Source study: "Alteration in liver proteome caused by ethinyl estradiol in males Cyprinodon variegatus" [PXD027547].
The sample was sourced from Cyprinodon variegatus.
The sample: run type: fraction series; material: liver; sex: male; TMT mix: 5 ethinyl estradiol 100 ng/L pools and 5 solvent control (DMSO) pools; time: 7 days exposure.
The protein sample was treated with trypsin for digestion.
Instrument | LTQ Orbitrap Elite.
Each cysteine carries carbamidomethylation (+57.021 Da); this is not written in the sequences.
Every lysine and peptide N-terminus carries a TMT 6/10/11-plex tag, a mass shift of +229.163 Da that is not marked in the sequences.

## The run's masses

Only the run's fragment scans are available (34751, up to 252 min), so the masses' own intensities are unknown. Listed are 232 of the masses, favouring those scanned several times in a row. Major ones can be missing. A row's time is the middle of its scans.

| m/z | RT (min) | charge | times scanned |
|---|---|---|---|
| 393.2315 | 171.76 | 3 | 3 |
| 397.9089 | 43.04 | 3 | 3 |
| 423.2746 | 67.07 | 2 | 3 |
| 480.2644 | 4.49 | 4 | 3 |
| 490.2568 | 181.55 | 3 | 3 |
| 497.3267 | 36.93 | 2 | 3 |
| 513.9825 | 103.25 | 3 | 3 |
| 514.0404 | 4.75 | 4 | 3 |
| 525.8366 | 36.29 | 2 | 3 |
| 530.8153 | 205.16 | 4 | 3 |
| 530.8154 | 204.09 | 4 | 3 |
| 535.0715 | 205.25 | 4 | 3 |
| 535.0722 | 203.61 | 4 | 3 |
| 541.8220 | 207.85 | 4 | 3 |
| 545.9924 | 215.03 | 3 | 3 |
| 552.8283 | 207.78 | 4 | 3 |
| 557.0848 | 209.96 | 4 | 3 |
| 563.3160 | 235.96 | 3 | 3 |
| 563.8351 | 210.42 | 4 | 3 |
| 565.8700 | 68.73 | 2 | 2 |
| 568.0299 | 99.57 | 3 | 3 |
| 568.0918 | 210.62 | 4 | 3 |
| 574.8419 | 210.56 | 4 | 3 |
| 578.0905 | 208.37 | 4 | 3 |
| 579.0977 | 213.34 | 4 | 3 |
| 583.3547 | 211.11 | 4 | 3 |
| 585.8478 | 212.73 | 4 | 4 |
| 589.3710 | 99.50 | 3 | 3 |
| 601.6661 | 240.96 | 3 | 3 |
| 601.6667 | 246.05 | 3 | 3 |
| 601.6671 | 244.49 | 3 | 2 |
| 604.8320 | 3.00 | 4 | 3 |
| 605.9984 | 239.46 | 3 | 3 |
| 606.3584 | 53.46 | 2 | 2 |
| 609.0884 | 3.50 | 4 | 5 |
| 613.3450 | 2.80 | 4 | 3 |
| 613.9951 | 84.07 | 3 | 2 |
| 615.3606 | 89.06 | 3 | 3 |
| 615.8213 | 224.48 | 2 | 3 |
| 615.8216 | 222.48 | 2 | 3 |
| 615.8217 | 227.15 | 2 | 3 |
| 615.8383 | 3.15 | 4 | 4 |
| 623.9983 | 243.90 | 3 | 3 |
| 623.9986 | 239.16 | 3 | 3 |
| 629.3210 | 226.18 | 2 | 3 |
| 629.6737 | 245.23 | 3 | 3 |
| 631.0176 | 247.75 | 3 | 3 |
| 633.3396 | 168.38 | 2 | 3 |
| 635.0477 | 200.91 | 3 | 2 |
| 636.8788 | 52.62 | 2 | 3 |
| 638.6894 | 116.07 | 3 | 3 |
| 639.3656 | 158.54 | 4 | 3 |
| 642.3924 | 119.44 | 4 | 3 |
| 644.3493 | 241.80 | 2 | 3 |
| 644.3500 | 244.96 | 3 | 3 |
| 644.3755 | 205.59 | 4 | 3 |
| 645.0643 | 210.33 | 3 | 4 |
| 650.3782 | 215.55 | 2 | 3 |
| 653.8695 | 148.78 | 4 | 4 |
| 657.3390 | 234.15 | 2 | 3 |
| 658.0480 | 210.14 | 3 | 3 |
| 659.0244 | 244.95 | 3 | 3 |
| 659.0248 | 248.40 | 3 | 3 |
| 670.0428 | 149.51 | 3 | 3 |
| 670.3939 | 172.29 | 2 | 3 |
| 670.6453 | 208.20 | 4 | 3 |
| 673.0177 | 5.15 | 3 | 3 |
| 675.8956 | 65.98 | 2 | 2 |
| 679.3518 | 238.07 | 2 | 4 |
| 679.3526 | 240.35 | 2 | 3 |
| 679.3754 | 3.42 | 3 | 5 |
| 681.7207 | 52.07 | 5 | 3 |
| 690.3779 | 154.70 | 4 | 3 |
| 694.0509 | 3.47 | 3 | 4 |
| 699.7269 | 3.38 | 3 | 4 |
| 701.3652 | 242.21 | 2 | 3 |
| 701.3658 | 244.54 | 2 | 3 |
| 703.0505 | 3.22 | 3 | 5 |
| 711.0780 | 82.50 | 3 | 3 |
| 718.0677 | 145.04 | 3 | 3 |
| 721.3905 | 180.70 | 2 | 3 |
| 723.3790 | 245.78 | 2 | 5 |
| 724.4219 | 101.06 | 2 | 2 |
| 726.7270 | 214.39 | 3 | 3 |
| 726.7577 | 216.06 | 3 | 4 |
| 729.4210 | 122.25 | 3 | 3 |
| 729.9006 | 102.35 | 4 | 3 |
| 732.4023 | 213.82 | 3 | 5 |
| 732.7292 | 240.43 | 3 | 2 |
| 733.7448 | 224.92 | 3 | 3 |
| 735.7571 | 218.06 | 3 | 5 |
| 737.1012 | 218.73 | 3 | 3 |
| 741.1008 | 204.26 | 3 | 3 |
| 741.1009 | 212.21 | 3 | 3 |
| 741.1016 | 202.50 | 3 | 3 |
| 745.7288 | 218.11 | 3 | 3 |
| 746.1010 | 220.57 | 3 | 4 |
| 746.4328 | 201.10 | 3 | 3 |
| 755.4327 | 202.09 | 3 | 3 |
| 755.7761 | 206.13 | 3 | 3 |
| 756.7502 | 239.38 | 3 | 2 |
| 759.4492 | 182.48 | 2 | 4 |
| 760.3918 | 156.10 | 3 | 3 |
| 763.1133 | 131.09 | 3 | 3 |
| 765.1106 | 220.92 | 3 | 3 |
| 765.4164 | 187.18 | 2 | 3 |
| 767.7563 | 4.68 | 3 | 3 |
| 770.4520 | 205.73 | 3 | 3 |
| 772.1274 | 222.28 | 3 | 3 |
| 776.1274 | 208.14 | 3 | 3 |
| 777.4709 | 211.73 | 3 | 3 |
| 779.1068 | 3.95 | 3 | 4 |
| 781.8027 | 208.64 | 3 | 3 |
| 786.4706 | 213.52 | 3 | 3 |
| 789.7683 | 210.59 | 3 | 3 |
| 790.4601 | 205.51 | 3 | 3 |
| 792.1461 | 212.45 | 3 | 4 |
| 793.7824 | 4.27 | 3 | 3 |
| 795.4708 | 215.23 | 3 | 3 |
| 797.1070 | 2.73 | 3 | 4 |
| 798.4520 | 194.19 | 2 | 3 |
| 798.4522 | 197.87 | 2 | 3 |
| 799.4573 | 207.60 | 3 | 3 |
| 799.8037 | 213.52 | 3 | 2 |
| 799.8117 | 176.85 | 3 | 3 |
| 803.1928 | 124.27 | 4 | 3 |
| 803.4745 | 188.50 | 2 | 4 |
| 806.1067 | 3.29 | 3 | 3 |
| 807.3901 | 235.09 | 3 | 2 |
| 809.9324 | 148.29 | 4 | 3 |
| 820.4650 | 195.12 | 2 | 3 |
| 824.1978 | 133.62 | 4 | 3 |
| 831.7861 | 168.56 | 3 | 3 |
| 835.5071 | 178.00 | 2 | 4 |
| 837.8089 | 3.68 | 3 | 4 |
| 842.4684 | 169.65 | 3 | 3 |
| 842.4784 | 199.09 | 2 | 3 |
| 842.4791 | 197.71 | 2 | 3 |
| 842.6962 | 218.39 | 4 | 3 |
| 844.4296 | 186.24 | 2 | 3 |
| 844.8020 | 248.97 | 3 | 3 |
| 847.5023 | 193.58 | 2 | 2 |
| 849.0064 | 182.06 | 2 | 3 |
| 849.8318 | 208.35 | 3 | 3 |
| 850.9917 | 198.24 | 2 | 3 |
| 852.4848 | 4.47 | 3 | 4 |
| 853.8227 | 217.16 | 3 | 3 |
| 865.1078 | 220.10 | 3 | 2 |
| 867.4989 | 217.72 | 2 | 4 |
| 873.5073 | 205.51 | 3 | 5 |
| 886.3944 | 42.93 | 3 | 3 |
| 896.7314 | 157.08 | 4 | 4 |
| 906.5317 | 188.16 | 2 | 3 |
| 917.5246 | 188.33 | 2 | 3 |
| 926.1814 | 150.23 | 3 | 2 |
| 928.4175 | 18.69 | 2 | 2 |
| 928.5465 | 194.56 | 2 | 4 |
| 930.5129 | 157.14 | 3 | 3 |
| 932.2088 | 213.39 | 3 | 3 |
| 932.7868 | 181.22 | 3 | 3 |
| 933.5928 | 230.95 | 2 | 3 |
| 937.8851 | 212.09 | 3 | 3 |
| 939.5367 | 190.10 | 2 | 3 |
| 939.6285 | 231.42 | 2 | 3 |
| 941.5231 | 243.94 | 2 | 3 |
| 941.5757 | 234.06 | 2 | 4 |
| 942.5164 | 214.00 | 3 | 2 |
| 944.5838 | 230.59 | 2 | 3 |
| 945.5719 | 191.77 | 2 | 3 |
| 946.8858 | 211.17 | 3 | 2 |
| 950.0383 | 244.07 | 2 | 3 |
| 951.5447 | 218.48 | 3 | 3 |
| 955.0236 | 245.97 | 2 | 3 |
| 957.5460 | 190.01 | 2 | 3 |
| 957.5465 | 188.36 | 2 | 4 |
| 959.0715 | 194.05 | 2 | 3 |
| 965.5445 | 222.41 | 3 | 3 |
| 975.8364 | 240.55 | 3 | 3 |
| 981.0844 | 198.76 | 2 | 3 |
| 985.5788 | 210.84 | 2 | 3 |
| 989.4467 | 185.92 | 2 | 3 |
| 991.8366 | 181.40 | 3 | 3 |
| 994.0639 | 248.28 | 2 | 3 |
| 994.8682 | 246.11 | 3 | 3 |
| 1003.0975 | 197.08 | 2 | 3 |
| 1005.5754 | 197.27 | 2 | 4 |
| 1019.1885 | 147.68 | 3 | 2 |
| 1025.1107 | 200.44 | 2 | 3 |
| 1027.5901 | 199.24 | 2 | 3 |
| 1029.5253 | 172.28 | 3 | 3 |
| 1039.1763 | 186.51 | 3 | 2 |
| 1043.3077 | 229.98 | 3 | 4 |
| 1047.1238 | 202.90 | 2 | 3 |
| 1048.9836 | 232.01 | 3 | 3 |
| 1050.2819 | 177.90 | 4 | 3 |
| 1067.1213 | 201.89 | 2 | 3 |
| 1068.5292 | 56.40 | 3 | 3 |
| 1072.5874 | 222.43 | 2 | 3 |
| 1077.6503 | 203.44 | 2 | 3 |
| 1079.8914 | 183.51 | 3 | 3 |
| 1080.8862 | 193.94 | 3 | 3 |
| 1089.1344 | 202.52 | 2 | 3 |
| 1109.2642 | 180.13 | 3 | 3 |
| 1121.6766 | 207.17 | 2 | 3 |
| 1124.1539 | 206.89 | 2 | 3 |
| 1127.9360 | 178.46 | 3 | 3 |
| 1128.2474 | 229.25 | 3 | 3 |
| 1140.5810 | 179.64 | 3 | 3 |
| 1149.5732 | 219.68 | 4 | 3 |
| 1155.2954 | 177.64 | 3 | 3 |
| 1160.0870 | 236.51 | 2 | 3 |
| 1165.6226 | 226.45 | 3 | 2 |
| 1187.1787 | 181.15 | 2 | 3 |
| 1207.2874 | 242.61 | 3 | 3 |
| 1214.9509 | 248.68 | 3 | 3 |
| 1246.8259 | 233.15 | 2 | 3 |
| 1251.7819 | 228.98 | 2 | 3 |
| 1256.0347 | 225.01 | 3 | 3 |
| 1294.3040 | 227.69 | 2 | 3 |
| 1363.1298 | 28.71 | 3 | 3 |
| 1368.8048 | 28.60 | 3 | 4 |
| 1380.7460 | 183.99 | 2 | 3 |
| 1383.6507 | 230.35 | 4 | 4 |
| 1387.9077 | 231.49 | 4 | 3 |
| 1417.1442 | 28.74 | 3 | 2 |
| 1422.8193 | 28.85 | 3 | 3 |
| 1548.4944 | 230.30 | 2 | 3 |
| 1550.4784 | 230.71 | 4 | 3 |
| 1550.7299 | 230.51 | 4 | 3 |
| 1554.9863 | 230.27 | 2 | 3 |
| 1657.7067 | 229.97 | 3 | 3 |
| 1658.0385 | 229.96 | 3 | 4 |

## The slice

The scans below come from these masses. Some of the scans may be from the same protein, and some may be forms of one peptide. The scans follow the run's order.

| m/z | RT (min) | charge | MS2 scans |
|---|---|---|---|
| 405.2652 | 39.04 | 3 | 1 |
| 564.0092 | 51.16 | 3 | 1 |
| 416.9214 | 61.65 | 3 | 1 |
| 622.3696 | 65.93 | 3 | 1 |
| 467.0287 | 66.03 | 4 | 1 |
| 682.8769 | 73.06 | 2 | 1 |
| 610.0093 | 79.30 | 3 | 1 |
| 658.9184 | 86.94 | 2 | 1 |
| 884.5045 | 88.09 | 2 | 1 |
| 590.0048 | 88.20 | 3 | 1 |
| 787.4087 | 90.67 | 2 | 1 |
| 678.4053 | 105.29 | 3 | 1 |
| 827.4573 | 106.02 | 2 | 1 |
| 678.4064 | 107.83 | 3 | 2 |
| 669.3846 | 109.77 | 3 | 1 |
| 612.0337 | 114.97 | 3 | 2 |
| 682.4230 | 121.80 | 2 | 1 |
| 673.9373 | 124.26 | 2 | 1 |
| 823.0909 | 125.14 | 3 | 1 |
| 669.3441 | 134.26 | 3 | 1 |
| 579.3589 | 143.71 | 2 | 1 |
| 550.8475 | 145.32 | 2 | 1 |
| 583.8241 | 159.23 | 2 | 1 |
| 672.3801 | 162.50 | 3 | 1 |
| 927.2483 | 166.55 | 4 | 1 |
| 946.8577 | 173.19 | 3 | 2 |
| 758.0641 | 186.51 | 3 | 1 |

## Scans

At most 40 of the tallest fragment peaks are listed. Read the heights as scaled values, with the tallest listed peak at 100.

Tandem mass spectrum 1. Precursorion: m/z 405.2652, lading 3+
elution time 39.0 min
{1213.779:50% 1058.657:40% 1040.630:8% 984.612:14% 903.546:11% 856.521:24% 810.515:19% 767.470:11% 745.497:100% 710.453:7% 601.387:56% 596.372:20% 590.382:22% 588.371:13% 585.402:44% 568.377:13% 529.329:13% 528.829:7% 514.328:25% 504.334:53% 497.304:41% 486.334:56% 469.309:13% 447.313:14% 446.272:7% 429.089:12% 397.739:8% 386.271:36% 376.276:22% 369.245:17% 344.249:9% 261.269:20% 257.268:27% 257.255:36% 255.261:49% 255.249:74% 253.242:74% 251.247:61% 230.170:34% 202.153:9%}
Peptide: RQVPGAK
Assignment confidence: 0.99
Close rivals: none close
Interpreted peaks: 376.28: y1 +K, 447.31: y2 +A, 504.33: y3 +G, 601.39: y4 +P, 386.27: b1 +R, 514.33: b2 +Q, 710.45: b4 +VP, 767.47: b5 +G, 497.30: b2-NH3, 596.37: b3-NH3, 486.33: a2, 585.40: a3, 1213.78: prec, 230.17: cleaved tag

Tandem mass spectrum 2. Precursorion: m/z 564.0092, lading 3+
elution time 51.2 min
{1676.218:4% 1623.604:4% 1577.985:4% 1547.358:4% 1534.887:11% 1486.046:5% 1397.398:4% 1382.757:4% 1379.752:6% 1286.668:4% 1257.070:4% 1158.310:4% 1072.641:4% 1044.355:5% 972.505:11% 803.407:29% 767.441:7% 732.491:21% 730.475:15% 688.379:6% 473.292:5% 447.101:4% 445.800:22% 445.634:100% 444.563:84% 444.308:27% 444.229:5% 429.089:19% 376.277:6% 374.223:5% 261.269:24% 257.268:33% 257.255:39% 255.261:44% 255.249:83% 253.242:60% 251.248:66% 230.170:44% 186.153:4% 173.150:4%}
Peptide: GSVTNDPGKK
Assignment confidence: 0.90
Close rivals: none close
Interpreted peaks: 376.28: y1 +K, 444.31: y4^2 +PGK, 374.22: b2 +GS, 473.29: b3 +V, 688.38: b5 +TN, 803.41: b6 +D, 230.17: cleaved tag

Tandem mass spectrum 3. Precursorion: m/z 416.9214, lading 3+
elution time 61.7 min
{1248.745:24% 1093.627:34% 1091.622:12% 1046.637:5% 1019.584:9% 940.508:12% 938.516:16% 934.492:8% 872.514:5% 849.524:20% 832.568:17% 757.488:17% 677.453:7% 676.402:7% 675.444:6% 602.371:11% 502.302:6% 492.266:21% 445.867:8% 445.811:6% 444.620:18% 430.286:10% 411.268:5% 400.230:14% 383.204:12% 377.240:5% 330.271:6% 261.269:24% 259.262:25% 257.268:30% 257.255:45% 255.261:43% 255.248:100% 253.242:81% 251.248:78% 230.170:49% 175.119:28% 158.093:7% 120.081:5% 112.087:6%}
Peptide: FDKPGAR
Assignment confidence: 0.99
Close rivals: none close
Interpreted peaks: 175.12: y1 +R, 400.23: y4 +PGA, 757.49: y5 +K, 872.51: y6 +D, 377.24: b1 +F, 492.27: b2 +D, 849.52: b3 +K, 502.30: b5^2 +PG, 158.09: y1-NH3, 383.20: y4-NH3, 1248.75: prec, 112.09: imm R-NH3, 120.08: imm F, 230.17: cleaved tag

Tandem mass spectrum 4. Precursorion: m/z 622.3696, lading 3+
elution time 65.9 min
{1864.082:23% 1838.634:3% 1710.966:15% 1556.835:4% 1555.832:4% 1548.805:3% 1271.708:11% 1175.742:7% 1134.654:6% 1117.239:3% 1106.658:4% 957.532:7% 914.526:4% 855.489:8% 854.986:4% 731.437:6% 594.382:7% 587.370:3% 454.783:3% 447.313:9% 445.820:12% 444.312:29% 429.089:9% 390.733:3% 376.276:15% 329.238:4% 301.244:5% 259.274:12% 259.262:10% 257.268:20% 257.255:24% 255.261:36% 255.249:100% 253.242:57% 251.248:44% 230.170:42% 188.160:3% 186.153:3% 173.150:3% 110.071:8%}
Peptide: YGTKPEHFAK
Assignment confidence: 0.90
Close rivals: none close
Interpreted peaks: 376.28: y1 +K, 447.31: y2 +A, 594.38: y3 +F, 731.44: y4 +H, 957.53: y6 +PE, 454.78: b4^2, 1134.65: b6 +PE, 1271.71: b7 +H, 1106.66: a6, 110.07: imm H, 230.17: cleaved tag

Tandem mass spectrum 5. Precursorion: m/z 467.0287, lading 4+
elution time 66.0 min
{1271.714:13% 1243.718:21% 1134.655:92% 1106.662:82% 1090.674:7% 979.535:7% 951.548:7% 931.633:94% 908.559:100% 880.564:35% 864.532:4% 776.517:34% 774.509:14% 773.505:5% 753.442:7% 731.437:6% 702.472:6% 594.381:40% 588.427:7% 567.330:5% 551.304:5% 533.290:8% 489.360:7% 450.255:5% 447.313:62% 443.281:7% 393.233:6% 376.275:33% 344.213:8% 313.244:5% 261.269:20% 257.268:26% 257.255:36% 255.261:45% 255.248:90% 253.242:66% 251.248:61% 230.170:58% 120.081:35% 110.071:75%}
Same neutral mass as scan 4, at another charge and at about the same time. The peaks in common include that scan's b6, b7, y1, y2, y3 and y4.
Peptide: YGTKPEHFAK
Assignment confidence: 0.99
Close rivals: none close
Interpreted peaks: 376.28: y1 +K, 447.31: y2 +A, 594.38: y3 +F, 731.44: y4 +H, 393.23: b1 +Y, 450.26: b2 +G, 551.30: b3 +T, 908.56: b4 +K, 1134.66: b6 +PE, 1271.71: b7 +H, 533.29: b3-H2O, 880.56: a4, 1106.66: a6, 1243.72: a7, 110.07: imm H, 120.08: imm F, 230.17: cleaved tag

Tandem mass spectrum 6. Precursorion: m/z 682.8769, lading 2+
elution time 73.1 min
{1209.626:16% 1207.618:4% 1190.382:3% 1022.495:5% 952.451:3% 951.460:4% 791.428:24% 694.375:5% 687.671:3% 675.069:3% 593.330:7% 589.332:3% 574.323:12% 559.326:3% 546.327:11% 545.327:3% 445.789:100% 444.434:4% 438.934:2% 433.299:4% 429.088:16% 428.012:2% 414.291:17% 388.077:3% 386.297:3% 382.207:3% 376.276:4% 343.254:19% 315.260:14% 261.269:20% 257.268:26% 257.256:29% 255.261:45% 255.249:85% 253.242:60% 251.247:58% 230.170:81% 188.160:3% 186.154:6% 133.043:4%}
Peptide: LACPTCGK
Assignment confidence: 0.99
Close rivals: none close
Interpreted peaks: 376.28: y1 +K, 433.30: y2 +G, 593.33: y3 +C, 694.38: y4 +T, 791.43: y5 +P, 951.46: y6 +C, 1022.50: y7 +A, 343.25: b1 +L, 414.29: b2 +A, 574.32: b3 +C, 315.26: a1, 386.30: a2, 546.33: a3, 133.04: imm C(cam), 230.17: cleaved tag

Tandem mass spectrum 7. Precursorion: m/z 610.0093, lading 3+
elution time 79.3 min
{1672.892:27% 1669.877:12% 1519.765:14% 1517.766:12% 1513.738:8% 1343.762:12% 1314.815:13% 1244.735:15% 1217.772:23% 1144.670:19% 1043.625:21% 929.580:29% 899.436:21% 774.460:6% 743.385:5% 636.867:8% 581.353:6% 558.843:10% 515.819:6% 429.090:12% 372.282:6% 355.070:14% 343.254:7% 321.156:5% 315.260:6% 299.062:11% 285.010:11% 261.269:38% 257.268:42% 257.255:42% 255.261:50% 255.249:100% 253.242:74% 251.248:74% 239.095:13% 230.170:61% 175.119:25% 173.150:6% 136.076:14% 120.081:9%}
Peptide: LKNDNTQAFYR
Assignment confidence: 0.99
Close rivals: none close
Interpreted peaks: 175.12: y1 +R, 899.44: y7, 743.39: y10^2 +KND, 343.25: b1 +L, 929.58: b4 +KND, 1043.63: b5 +N, 1144.67: b6 +T, 636.87: b7^2 +Q, 1343.76: b8 +A, 321.16: y2-NH3, 315.26: a1, 120.08: imm F, 136.08: imm Y, 230.17: cleaved tag

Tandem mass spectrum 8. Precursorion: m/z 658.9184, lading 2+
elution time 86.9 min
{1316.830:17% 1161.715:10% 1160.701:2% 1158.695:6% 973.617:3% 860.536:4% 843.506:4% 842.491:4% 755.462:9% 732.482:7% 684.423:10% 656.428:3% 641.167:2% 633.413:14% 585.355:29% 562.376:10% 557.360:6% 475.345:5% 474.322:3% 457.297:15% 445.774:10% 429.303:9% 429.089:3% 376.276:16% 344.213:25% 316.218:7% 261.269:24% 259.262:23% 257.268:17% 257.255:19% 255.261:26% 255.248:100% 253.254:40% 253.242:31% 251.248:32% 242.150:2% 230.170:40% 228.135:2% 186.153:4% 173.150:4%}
Peptide: NLQVASVK
Assignment confidence: 0.99
Close rivals: none close
Interpreted peaks: 376.28: y1 +K, 475.35: y2 +V, 562.38: y3 +S, 633.41: y4 +A, 732.48: y5 +V, 860.54: y6 +Q, 973.62: y7 +L, 344.21: b1 +N, 457.30: b2 +L, 585.36: b3 +Q, 684.42: b4 +V, 755.46: b5 +A, 842.49: b6 +S, 843.51: y6-NH3, 316.22: a1, 429.30: a2, 557.36: a3, 656.43: a4, 1316.83: prec, 230.17: cleaved tag

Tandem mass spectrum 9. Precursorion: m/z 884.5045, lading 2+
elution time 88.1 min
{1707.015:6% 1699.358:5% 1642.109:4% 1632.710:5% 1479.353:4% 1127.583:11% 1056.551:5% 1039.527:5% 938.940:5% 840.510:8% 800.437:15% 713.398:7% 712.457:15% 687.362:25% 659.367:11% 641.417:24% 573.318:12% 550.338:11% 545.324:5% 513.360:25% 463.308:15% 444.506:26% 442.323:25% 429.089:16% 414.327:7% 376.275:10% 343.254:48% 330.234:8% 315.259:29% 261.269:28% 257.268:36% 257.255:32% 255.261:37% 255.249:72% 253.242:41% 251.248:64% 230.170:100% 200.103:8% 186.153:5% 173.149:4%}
Peptide: LVAQAQQSYSSK
Assignment confidence: 0.99
Close rivals: none close
Interpreted peaks: 376.28: y1 +K, 463.31: y2 +S, 550.34: y3 +S, 713.40: y4 +Y, 800.44: y5 +S, 1056.55: y7 +QQ, 1127.58: y8 +A, 343.25: b1 +L, 442.32: b2 +V, 513.36: b3 +A, 641.42: b4 +Q, 712.46: b5 +A, 840.51: b6 +Q, 1039.53: y7-NH3, 315.26: a1, 414.33: a2, 230.17: cleaved tag

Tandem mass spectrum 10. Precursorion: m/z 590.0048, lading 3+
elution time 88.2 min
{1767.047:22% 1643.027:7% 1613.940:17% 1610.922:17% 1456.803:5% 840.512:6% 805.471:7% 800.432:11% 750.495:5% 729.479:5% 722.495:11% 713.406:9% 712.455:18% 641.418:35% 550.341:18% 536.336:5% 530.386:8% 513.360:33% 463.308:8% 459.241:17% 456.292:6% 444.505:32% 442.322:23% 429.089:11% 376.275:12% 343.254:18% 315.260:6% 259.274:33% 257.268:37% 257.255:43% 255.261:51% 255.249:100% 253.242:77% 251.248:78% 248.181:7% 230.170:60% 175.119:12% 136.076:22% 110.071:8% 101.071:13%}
The same neutral mass as scan 9, at another charge and at about the same time. Recurring here: scan 9's b4, b5, b6, y1, y2, y3, y4 and y5.
Peptide: LVAQAQQSYSSK
Assignment confidence: 0.99
Close rivals: none close
Interpreted peaks: 376.28: y1 +K, 463.31: y2 +S, 550.34: y3 +S, 713.41: y4 +Y, 800.43: y5 +S, 343.25: b1 +L, 442.32: b2 +V, 513.36: b3 +A, 641.42: b4 +Q, 712.46: b5 +A, 840.51: b6 +Q, 315.26: a1, 101.07: imm Q, 136.08: imm Y, 230.17: cleaved tag

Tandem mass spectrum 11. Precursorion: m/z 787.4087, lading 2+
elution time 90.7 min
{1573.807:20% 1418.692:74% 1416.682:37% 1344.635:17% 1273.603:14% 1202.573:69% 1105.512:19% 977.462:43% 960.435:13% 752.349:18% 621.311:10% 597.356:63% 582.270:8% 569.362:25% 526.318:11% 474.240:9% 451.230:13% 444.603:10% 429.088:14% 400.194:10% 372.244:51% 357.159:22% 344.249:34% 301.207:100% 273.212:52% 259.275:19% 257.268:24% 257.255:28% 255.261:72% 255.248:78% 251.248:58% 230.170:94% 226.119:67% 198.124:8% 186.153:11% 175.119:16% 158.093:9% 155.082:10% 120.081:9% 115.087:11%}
Peptide: AAPGAPQMFGNAGR
Assignment confidence: 0.99
Close rivals: none close
Interpreted peaks: 175.12: y1 +R, 474.24: y5, 621.31: y6 +F, 752.35: y7 +M, 977.46: y9 +PQ, 1105.51: y11 +GA, 1202.57: y12 +P, 1273.60: y13 +A, 301.21: b1 +A, 372.24: b2 +A, 526.32: b4 +PG, 597.36: b5 +A, 158.09: y1-NH3, 400.19: y4-NH3, 960.44: y9-NH3, 273.21: a1, 344.25: a2, 569.36: a5, 1573.81: prec, 155.08: internal PG, 198.12: internal PQ-CO, 226.12: internal PQ, 357.16: internal PQM, 451.23: internal PGAPQ, 582.27: internal PGAPQM, 120.08: imm F, 230.17: cleaved tag

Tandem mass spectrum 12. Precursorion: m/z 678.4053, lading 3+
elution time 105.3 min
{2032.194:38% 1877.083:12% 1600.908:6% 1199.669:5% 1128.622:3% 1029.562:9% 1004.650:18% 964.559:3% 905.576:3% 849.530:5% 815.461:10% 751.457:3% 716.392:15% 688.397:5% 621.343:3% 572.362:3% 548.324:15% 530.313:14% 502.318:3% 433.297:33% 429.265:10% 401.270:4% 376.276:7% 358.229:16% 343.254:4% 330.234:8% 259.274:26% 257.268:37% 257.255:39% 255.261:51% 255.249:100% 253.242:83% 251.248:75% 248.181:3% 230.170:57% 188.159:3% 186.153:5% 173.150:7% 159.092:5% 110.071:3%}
Peptide: QATWVVDVKN[Deamidated]GK
Assignment confidence: 0.99
Close rivals: none close
Interpreted peaks: 376.28: y1 +K, 433.30: y2 +G, 548.32: y3 +N[Deamidated], 905.58: y4 +K, 1004.65: y5 +V, 358.23: b1 +Q, 429.27: b2 +A, 530.31: b3 +T, 716.39: b4 +W, 815.46: b5 +V, 1029.56: b7 +VD, 1128.62: b8 +V, 1600.91: b10 +KN[Deamidated], 330.23: a1, 401.27: a2, 502.32: a3, 688.40: a4, 572.36: internal DVK, 159.09: imm W, 230.17: cleaved tag

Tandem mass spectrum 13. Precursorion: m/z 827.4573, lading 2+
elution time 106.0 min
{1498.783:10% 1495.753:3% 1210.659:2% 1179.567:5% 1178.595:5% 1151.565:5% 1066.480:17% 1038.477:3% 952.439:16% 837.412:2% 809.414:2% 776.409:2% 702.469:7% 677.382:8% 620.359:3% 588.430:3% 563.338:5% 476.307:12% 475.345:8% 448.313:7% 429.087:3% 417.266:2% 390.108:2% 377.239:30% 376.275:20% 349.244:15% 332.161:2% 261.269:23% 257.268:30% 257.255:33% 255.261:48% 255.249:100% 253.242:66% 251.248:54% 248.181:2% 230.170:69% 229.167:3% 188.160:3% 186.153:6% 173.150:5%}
Peptide: FVSGGCDNLVK
Assignment confidence: 0.99
Close rivals: none close
Interpreted peaks: 376.28: y1 +K, 475.35: y2 +V, 588.43: y3 +L, 702.47: y4 +N, 1178.60: y9, 377.24: b1 +F, 476.31: b2 +V, 563.34: b3 +S, 620.36: b4 +G, 677.38: b5 +G, 837.41: b6 +C, 952.44: b7 +D, 1066.48: b8 +N, 1179.57: b9 +L, 349.24: a1, 448.31: a2, 809.41: a6, 1151.57: a9, 390.11: internal CDN, 230.17: cleaved tag

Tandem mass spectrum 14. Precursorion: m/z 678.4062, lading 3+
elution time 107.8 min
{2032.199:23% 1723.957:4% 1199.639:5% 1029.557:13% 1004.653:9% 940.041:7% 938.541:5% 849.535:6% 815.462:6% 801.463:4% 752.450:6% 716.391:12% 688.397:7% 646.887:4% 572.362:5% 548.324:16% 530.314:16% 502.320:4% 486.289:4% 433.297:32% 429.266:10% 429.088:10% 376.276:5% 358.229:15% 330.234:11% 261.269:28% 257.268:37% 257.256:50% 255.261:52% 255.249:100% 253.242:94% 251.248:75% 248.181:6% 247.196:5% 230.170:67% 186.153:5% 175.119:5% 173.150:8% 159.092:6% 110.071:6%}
The same precursor as scan 12, but 2 min later. Shared peaks include scan 12's b3, b4, b5, b7, y1, y2, y3 and y5.
Peptide: QATWVVDVKN[Deamidated]GK
Assignment confidence: 0.99
Close rivals: none close
Interpreted peaks: 376.28: y1 +K, 433.30: y2 +G, 548.32: y3 +N[Deamidated], 1004.65: y5 +VK, 752.45: y9^2, 358.23: b1 +Q, 429.27: b2 +A, 530.31: b3 +T, 716.39: b4 +W, 815.46: b5 +V, 1029.56: b7 +VD, 330.23: a1, 502.32: a3, 688.40: a4, 572.36: internal DVK, 159.09: imm W, 230.17: cleaved tag

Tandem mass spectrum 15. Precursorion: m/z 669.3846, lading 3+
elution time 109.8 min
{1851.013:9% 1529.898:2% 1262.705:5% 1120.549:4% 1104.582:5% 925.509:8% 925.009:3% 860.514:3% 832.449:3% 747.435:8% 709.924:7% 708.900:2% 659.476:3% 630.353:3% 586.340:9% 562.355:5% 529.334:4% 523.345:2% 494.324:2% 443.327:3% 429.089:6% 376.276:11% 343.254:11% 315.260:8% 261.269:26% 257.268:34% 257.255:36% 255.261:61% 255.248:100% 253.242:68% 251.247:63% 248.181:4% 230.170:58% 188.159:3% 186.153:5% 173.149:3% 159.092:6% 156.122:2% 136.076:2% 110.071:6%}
Peptide: LWKEEDGQWK
Assignment confidence: 0.85
Close rivals: other 0.15
Interpreted peaks: 376.28: y1 +K, 562.36: y2 +W, 747.44: y4 +GQ, 1120.55: y7 +EED, 832.45: y9^2 +WK, 343.25: b1 +L, 529.33: b2 +W, 630.35: b6^2, 315.26: a1, 159.09: imm W, 230.17: cleaved tag

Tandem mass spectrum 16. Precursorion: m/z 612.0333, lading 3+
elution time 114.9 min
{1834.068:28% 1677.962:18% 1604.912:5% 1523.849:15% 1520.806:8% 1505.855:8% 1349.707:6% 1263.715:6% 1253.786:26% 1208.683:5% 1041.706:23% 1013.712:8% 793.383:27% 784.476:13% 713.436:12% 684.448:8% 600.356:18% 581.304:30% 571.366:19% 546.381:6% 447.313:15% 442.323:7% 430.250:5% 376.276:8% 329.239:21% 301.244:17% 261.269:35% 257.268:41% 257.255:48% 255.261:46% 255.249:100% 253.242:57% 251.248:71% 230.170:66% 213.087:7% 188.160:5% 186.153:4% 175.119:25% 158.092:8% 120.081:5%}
Peptide: VIELKPDFTSAR
Assignment confidence: 0.99
Close rivals: none close
Interpreted peaks: 175.12: y1 +R, 581.30: y5, 793.38: y7 +PD, 1263.72: y9 +LK, 1505.86: y11 +IE, 329.24: b1 +V, 442.32: b2 +I, 571.37: b3 +E, 684.45: b4 +L, 1041.71: b5 +K, 1253.79: b7 +PD, 158.09: y1-NH3, 301.24: a1, 1013.71: a5, 120.08: imm F, 230.17: cleaved tag

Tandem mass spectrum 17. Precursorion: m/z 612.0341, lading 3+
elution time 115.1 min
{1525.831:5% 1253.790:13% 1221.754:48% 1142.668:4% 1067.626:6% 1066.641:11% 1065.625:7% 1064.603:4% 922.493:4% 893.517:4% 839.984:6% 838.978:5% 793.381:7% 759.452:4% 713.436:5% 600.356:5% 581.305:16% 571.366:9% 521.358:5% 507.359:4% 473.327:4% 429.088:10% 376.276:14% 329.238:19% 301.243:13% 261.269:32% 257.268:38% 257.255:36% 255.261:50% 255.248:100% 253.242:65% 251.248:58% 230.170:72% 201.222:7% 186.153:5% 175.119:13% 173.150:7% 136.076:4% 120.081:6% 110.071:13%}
The same precursor as scan 16 and at about the same time. The peaks in common include scan 16's b1, b3, b7, y1, y5 and y7.
Peptide: VIELKPDFTSAR
Assignment confidence: 0.90
Close rivals: none close
Interpreted peaks: 175.12: y1 +R, 581.31: y5, 793.38: y7 +PD, 329.24: b1 +V, 571.37: b3 +IE, 521.36: b5^2 +LK, 1253.79: b7 +PD, 301.24: a1, 120.08: imm F, 230.17: cleaved tag

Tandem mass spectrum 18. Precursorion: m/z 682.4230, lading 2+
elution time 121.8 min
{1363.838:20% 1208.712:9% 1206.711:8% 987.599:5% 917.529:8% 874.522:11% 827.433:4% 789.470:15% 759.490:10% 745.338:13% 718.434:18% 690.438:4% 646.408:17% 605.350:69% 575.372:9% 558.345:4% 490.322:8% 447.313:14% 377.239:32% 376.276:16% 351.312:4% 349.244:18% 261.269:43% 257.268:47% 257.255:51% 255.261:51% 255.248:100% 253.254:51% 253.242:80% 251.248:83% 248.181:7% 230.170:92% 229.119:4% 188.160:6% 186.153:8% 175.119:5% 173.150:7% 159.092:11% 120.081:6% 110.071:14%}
Peptide: FIDIAQAK
Assignment confidence: 0.99
Close rivals: none close
Interpreted peaks: 376.28: y1 +K, 447.31: y2 +A, 575.37: y3 +Q, 646.41: y4 +A, 759.49: y5 +I, 874.52: y6 +D, 987.60: y7 +I, 377.24: b1 +F, 490.32: b2 +I, 605.35: b3 +D, 718.43: b4 +I, 789.47: b5 +A, 917.53: b6 +Q, 558.35: y3-NH3, 349.24: a1, 690.44: a4, 1363.84: prec, 120.08: imm F, 230.17: cleaved tag

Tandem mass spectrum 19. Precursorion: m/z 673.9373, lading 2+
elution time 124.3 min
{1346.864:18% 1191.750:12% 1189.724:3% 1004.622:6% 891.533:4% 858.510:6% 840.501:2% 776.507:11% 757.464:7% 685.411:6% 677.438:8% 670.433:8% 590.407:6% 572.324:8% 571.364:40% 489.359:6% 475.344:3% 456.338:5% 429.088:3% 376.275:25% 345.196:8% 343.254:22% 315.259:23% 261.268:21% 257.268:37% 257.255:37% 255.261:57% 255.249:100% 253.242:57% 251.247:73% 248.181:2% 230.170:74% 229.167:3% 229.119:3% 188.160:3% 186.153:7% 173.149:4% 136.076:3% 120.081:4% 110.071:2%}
Peptide: IIDVSTIK
Assignment confidence: 0.99
Close rivals: none close
Interpreted peaks: 376.28: y1 +K, 489.36: y2 +I, 590.41: y3 +T, 677.44: y4 +S, 776.51: y5 +V, 891.53: y6 +D, 1004.62: y7 +I, 343.25: b1 +I, 456.34: b2 +I, 571.36: b3 +D, 670.43: b4 +V, 757.46: b5 +S, 858.51: b6 +T, 840.50: b6-H2O, 315.26: a1, 1346.86: prec, 230.17: cleaved tag

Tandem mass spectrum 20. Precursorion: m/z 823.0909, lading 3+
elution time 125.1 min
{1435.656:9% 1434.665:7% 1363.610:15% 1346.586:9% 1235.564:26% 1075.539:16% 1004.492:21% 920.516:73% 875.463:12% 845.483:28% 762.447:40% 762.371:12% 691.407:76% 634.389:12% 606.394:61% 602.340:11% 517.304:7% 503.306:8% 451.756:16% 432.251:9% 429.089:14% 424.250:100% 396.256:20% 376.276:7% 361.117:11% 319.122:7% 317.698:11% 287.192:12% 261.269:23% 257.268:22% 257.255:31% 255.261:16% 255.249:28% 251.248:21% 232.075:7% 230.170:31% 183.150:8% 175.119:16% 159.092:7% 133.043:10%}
Peptide: GHPLGATGLAQCAELCWQLR
Assignment confidence: 0.99
Close rivals: none close
Interpreted peaks: 175.12: y1 +R, 602.34: y4 +WQL, 762.37: y5 +C, 875.46: y6 +L, 1004.49: y7 +E, 1075.54: y8 +A, 1235.56: y9 +C, 1434.67: y11 +AQ, 287.19: b1 +G, 424.25: b2 +H, 634.39: b4 +PL, 317.70: b4^2, 691.41: b5 +G, 762.45: b6 +A, 432.25: b7^2 +T, 920.52: b8 +G, 517.30: b9^2 +L, 1346.59: y10-NH3, 845.48: b7-H2O, 451.76: b8-H2O^2, 396.26: a2, 606.39: a4, 232.08: internal CA, 361.12: internal CAE, 133.04: imm C(cam), 159.09: imm W, 230.17: cleaved tag, 1435.66: y11+i

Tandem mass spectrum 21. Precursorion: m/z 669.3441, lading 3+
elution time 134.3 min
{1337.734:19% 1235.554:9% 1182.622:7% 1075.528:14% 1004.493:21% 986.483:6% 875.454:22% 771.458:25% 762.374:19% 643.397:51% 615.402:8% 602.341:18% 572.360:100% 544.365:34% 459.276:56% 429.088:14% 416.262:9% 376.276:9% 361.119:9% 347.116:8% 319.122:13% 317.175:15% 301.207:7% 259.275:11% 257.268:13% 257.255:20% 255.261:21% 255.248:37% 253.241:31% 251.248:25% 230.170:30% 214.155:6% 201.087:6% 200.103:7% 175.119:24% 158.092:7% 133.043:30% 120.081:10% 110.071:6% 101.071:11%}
Relative to scan 20, this peptide measures about 461.24 Da lighter. Shared peaks include that scan's y1, y4, y5, y6, y7, y8 and y9. Shifted by that mass: that scan's b6 to 301.21 (b1 here), b8 to 459.28 (b3 here).
Peptide: ATGLAQCAELCWQLR
Assignment confidence: 0.99
Close rivals: none close
Interpreted peaks: 175.12: y1 +R, 416.26: y3 +QL, 602.34: y4 +W, 762.37: y5 +C, 875.45: y6 +L, 1004.49: y7 +E, 1075.53: y8 +A, 1235.55: y9 +C, 301.21: b1 +A, 459.28: b3 +TG, 572.36: b4 +L, 643.40: b5 +A, 771.46: b6 +Q, 158.09: y1-NH3, 986.48: y7-H2O, 544.37: a4, 615.40: a5, 200.10: internal AQ, 201.09: internal AE, 319.12: internal CW-CO, 347.12: internal CW, 361.12: internal CAE, 101.07: imm Q, 133.04: imm C(cam), 230.17: cleaved tag

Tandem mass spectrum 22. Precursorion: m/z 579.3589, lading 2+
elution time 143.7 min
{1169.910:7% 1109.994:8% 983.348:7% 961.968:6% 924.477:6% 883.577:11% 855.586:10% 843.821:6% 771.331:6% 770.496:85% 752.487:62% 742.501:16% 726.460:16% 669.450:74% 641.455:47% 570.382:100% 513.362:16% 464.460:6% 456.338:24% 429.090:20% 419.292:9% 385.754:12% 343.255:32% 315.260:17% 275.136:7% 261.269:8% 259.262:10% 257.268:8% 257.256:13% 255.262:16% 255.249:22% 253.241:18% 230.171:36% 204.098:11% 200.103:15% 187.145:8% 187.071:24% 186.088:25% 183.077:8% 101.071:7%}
Peptide: LLGGVTIAQG
Assignment confidence: 0.99
Close rivals: none close
Interpreted peaks: 204.10: y2 +QG, 275.14: y3 +A, 343.26: b1 +L, 456.34: b2 +L, 513.36: b3 +G, 570.38: b4 +G, 669.45: b5 +V, 770.50: b6 +T, 883.58: b7 +I, 186.09: y2-H2O, 187.07: y2-NH3, 752.49: b6-H2O, 315.26: a1, 641.46: a5, 742.50: a6, 855.59: a7, 200.10: internal AQ, 101.07: imm Q, 230.17: cleaved tag

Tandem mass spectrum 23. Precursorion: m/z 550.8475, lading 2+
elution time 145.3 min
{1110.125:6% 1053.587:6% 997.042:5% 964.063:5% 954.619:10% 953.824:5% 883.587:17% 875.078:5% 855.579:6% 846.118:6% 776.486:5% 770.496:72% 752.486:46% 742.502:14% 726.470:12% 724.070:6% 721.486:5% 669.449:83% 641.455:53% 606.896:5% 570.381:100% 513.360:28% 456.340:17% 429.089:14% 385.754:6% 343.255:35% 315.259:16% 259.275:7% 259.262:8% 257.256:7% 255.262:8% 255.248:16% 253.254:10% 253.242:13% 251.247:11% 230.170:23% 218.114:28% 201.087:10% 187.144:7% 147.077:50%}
Relative to scan 22, this peptide measures about 57.02 Da lighter. Shared peaks include that scan's b1, b2, b3, b4, b5, b6 and b7. Moved by the same mass: scan 22's y2 to 147.08 (y1 here), y3 to 218.11 (y2 here).
Peptide: LLGGVTIAQ
Assignment confidence: 0.99
Close rivals: none close
Interpreted peaks: 147.08: y1 +Q, 218.11: y2 +A, 343.26: b1 +L, 456.34: b2 +L, 513.36: b3 +G, 570.38: b4 +G, 669.45: b5 +V, 770.50: b6 +T, 883.59: b7 +I, 954.62: b8 +A, 201.09: y2-NH3, 752.49: b6-H2O, 315.26: a1, 641.46: a5, 742.50: a6, 230.17: cleaved tag

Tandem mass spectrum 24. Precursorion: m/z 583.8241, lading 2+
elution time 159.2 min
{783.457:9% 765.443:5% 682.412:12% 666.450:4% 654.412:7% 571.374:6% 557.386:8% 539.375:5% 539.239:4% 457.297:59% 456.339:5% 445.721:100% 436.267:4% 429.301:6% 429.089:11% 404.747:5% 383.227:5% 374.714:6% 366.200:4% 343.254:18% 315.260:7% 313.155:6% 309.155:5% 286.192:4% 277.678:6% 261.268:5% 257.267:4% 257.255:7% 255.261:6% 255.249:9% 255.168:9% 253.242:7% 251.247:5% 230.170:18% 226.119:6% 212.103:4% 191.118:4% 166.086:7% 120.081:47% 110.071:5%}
Peptide: LNPQTAFF
Assignment confidence: 0.99
Close rivals: none close
Interpreted peaks: 166.09: y1 +F, 313.16: y2 +F, 343.25: b1 +L, 457.30: b2 +N, 682.41: b4 +PQ, 783.46: b5 +T, 765.44: b5-H2O, 315.26: a1, 429.30: a2, 654.41: a4, 120.08: imm F, 230.17: cleaved tag

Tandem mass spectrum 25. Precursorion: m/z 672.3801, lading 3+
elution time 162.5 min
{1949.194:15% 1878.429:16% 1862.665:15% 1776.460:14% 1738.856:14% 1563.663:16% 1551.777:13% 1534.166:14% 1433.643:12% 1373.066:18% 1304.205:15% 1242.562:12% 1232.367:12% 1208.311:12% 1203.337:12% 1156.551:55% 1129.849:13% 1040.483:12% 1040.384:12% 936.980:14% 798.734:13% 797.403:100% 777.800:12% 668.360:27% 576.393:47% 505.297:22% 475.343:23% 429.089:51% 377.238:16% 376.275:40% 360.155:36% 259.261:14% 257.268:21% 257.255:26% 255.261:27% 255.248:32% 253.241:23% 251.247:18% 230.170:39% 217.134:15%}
Peptide: FQYEPFDVAITVK
Assignment confidence: 0.98
Close rivals: none close
Interpreted peaks: 376.28: y1 +K, 475.34: y2 +V, 576.39: y3 +T, 377.24: b1 +F, 505.30: b2 +Q, 668.36: b3 +Y, 797.40: b4 +E, 1156.55: b7 +PFD, 360.16: internal PFD, 230.17: cleaved tag

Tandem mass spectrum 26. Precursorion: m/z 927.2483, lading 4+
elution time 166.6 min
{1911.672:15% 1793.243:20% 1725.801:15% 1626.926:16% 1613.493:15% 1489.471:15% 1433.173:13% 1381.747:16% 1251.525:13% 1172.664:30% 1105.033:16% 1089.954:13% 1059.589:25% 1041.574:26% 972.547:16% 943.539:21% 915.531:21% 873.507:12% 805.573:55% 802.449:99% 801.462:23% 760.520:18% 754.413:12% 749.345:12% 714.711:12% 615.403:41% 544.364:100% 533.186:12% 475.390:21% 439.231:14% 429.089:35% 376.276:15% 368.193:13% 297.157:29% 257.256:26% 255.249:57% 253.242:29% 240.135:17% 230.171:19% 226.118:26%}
Peptide: ALSSVDIGSLICNVGAGGGAPAGAPAAGAAAAADAPAK
Assignment confidence: 0.90
Close rivals: none close
Interpreted peaks: 376.28: y1 +K, 544.36: y3 +PA, 615.40: y4 +A, 801.46: y6 +AD, 943.54: y8 +AA, 1381.75: y14, 802.45: b6, 915.53: b7 +I, 972.55: b8 +G, 1059.59: b9 +S, 1172.66: b10 +L, 1041.57: b9-H2O, 226.12: internal GAP, 240.14: internal APA, 297.16: internal GAPA, 368.19: internal PAAGA, 439.23: internal PAAGAA, 230.17: cleaved tag

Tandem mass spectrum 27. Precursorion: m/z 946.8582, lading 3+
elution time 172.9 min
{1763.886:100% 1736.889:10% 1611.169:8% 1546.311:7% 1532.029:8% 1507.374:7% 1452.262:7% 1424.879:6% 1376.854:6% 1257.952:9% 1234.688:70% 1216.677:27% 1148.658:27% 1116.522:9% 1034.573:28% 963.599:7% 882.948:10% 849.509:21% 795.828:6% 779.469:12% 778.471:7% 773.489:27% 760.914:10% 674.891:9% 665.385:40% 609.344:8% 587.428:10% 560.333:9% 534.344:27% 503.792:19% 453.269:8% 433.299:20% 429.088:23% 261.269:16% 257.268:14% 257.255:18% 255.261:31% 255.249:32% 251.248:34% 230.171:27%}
Peptide: KADCTLSIGDEDLLALMTGK
Assignment confidence: 0.99
Close rivals: none close
Interpreted peaks: 433.30: y2 +GK, 534.34: y3 +T, 665.39: y4 +M, 778.47: y5 +L, 849.51: y6 +A, 587.43: b1 +K, 773.49: b3 +AD, 1034.57: b5 +CT, 1234.69: b7 +LS, 1763.89: b12, 1216.68: b7-H2O, 230.17: cleaved tag

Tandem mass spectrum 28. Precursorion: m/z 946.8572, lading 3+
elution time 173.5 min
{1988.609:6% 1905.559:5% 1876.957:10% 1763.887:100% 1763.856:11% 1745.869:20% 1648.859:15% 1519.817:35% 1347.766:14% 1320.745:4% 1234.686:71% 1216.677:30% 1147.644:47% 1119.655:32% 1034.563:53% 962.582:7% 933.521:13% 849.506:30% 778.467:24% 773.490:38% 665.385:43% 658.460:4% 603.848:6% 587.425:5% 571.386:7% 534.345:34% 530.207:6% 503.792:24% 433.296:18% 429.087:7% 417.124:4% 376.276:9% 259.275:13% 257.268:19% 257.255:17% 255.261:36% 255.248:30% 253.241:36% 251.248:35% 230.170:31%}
Same precursor as scan 27. Recurring here: that scan's b5, b7, b12, y2, y3, y4, y5 and y6.
Peptide: KADCTLSIGDEDLLALMTGK
Assignment confidence: 0.99
Close rivals: none close
Interpreted peaks: 376.28: y1 +K, 433.30: y2 +G, 534.35: y3 +T, 665.39: y4 +M, 778.47: y5 +L, 849.51: y6 +A, 962.58: y7 +L, 587.43: b1 +K, 658.46: b2 +A, 773.49: b3 +D, 933.52: b4 +C, 1034.56: b5 +T, 1147.64: b6 +L, 1234.69: b7 +S, 1347.77: b8 +I, 1519.82: b10 +GD, 1648.86: b11 +E, 1763.89: b12 +D, 1876.96: b13 +L, 1216.68: b7-H2O, 1745.87: b12-H2O, 1119.66: a6, 417.12: internal GDED, 230.17: cleaved tag

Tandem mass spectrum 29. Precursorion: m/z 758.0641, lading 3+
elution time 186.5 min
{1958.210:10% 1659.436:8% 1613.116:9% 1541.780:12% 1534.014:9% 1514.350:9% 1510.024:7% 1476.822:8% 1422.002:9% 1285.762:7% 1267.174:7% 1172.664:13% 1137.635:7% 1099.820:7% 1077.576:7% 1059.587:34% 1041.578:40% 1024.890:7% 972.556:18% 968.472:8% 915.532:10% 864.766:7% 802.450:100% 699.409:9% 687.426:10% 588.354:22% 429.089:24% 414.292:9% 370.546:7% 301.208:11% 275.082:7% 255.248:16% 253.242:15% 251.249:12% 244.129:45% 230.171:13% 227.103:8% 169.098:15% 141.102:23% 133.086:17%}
Relative to scan 26, this peptide measures about 1433.79 Da lighter. Recurring here: scan 26's b6, b7, b8, b9 and b10.
Peptide: ALSSVDIGSLICNVGAGGGAPAG
Assignment confidence: 0.99
Close rivals: none close
Interpreted peaks: 244.13: y3 +PAG, 301.21: b1 +A, 414.29: b2 +L, 588.35: b4 +SS, 687.43: b5 +V, 802.45: b6 +D, 915.53: b7 +I, 972.56: b8 +G, 1059.59: b9 +S, 1172.66: b10 +L, 1285.76: b11 +I, 1041.58: b9-H2O, 141.10: internal AP-CO, 169.10: internal AP, 275.08: internal CN, 230.17: cleaved tag

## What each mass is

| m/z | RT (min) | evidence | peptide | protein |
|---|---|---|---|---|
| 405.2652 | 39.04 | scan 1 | RQVPGAK | Sterol carrier protein 2 (A0A3Q2CYW3) |
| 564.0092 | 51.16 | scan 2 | GSVTNDPGKK | Sterol carrier protein 2 (A0A3Q2CYW3) |
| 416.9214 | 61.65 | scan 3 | FDKPGAR | Sterol carrier protein 2 (A0A3Q2CYW3) |
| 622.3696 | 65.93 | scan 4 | YGTKPEHFAK | Sterol carrier protein 2 (A0A3Q2CYW3) |
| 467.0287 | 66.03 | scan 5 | YGTKPEHFAK | Sterol carrier protein 2 (A0A3Q2CYW3) |
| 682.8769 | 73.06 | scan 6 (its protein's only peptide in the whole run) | LACPTCGK | Zinc finger protein 574-like (A0A3Q2CN74) (rests on one peptide) |
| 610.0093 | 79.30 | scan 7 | LKNDNTQAFYR | DnaJ homolog subfamily C member 3 (A0A3Q2DER9) |
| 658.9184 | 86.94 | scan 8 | NLQVASVK | Sterol carrier protein 2 (A0A3Q2CYW3) |
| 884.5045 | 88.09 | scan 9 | LVAQAQQSYSSK | DnaJ homolog subfamily C member 3 (A0A3Q2DER9) |
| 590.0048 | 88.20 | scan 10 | LVAQAQQSYSSK | DnaJ homolog subfamily C member 3 (A0A3Q2DER9) |
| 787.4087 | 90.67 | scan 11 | AAPGAPQMFGNAGR | Sterol carrier protein 2 (A0A3Q2CYW3) |
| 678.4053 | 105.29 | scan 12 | QATWVVDVKN[Deamidated]GK | Sterol carrier protein 2 (A0A3Q2CYW3) |
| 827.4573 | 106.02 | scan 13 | FVSGGCDNLVK | Protein SEC13 homolog (A0A3Q2DXJ4) |
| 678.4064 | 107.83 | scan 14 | QATWVVDVKN[Deamidated]GK | Sterol carrier protein 2 (A0A3Q2CYW3) |
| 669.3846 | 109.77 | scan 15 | LWKEEDGQWK | Protein SEC13 homolog (A0A3Q2DXJ4) |
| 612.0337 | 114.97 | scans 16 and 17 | VIELKPDFTSAR | DnaJ homolog subfamily C member 3 (A0A3Q2DER9) |
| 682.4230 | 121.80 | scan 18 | FIDIAQAK | DnaJ homolog subfamily C member 3 (A0A3Q2DER9) |
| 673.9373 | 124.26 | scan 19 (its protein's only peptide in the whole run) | IIDVSTIK | Oligoribonuclease, mitochondrial (A0A3Q2FTA0) (rests on one peptide) |
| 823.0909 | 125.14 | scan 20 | GHPLGATGLAQCAELCWQLR | Sterol carrier protein 2 (A0A3Q2CYW3) |
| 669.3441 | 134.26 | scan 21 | ATGLAQCAELCWQLR | Sterol carrier protein 2 (A0A3Q2CYW3) |
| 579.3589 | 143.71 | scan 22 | LLGGVTIAQG | Histone H2A (A0A3Q2CXV7) |
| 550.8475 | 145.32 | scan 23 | LLGGVTIAQ | Histone H2A (A0A3Q2CXV7) |
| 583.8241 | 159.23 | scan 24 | LNPQTAFF | Sterol carrier protein 2 (A0A3Q2CYW3) |
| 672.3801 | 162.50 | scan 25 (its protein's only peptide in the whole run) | FQYEPFDVAITVK | UDP-glucuronosyltransferase (A0A3Q2D3P6) (rests on one peptide) |
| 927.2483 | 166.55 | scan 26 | ALSSVDIGSLICNVGAGGGAPAGAPAAGAAAAADAPAK | Large ribosomal subunit protein P1 (A0A3Q2DN09) |
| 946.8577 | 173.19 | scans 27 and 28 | KADCTLSIGDEDLLALMTGK | Sterol carrier protein 2 (A0A3Q2CYW3) |
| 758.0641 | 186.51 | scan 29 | ALSSVDIGSLICNVGAGGGAPAG | Large ribosomal subunit protein P1 (A0A3Q2DN09) |

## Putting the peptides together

- Scans 1, 2, 3, 4, 5, 8, 11, 12, 14, 20, 21, 24, 27 and 28: 11 peptides of Sterol carrier protein 2 (A0A3Q2CYW3). These scans cover residues 19-25, 147-160, 166-175, 346-365, 371-377, 462-510 and 528-535 of its 538 residues.
- Scans 7, 9, 10, 16, 17 and 18: 4 peptides of DnaJ homolog subfamily C member 3 (A0A3Q2DER9). These scans cover residues 57-68, 117-128, 177-187 and 399-406 of its 462 residues.
- Scans 13 and 15: 2 peptides of Protein SEC13 homolog (A0A3Q2DXJ4). These scans cover residues 182-202 of its 320 residues.
- Scans 22 and 23: 2 peptides of Histone H2A (A0A3Q2CXV7). These scans cover residues 97-106 of its 141 residues.
- Scans 26 and 29: 2 peptides of Large ribosomal subunit protein P1 (A0A3Q2DN09). These scans cover residues 50-87 of its 112 residues.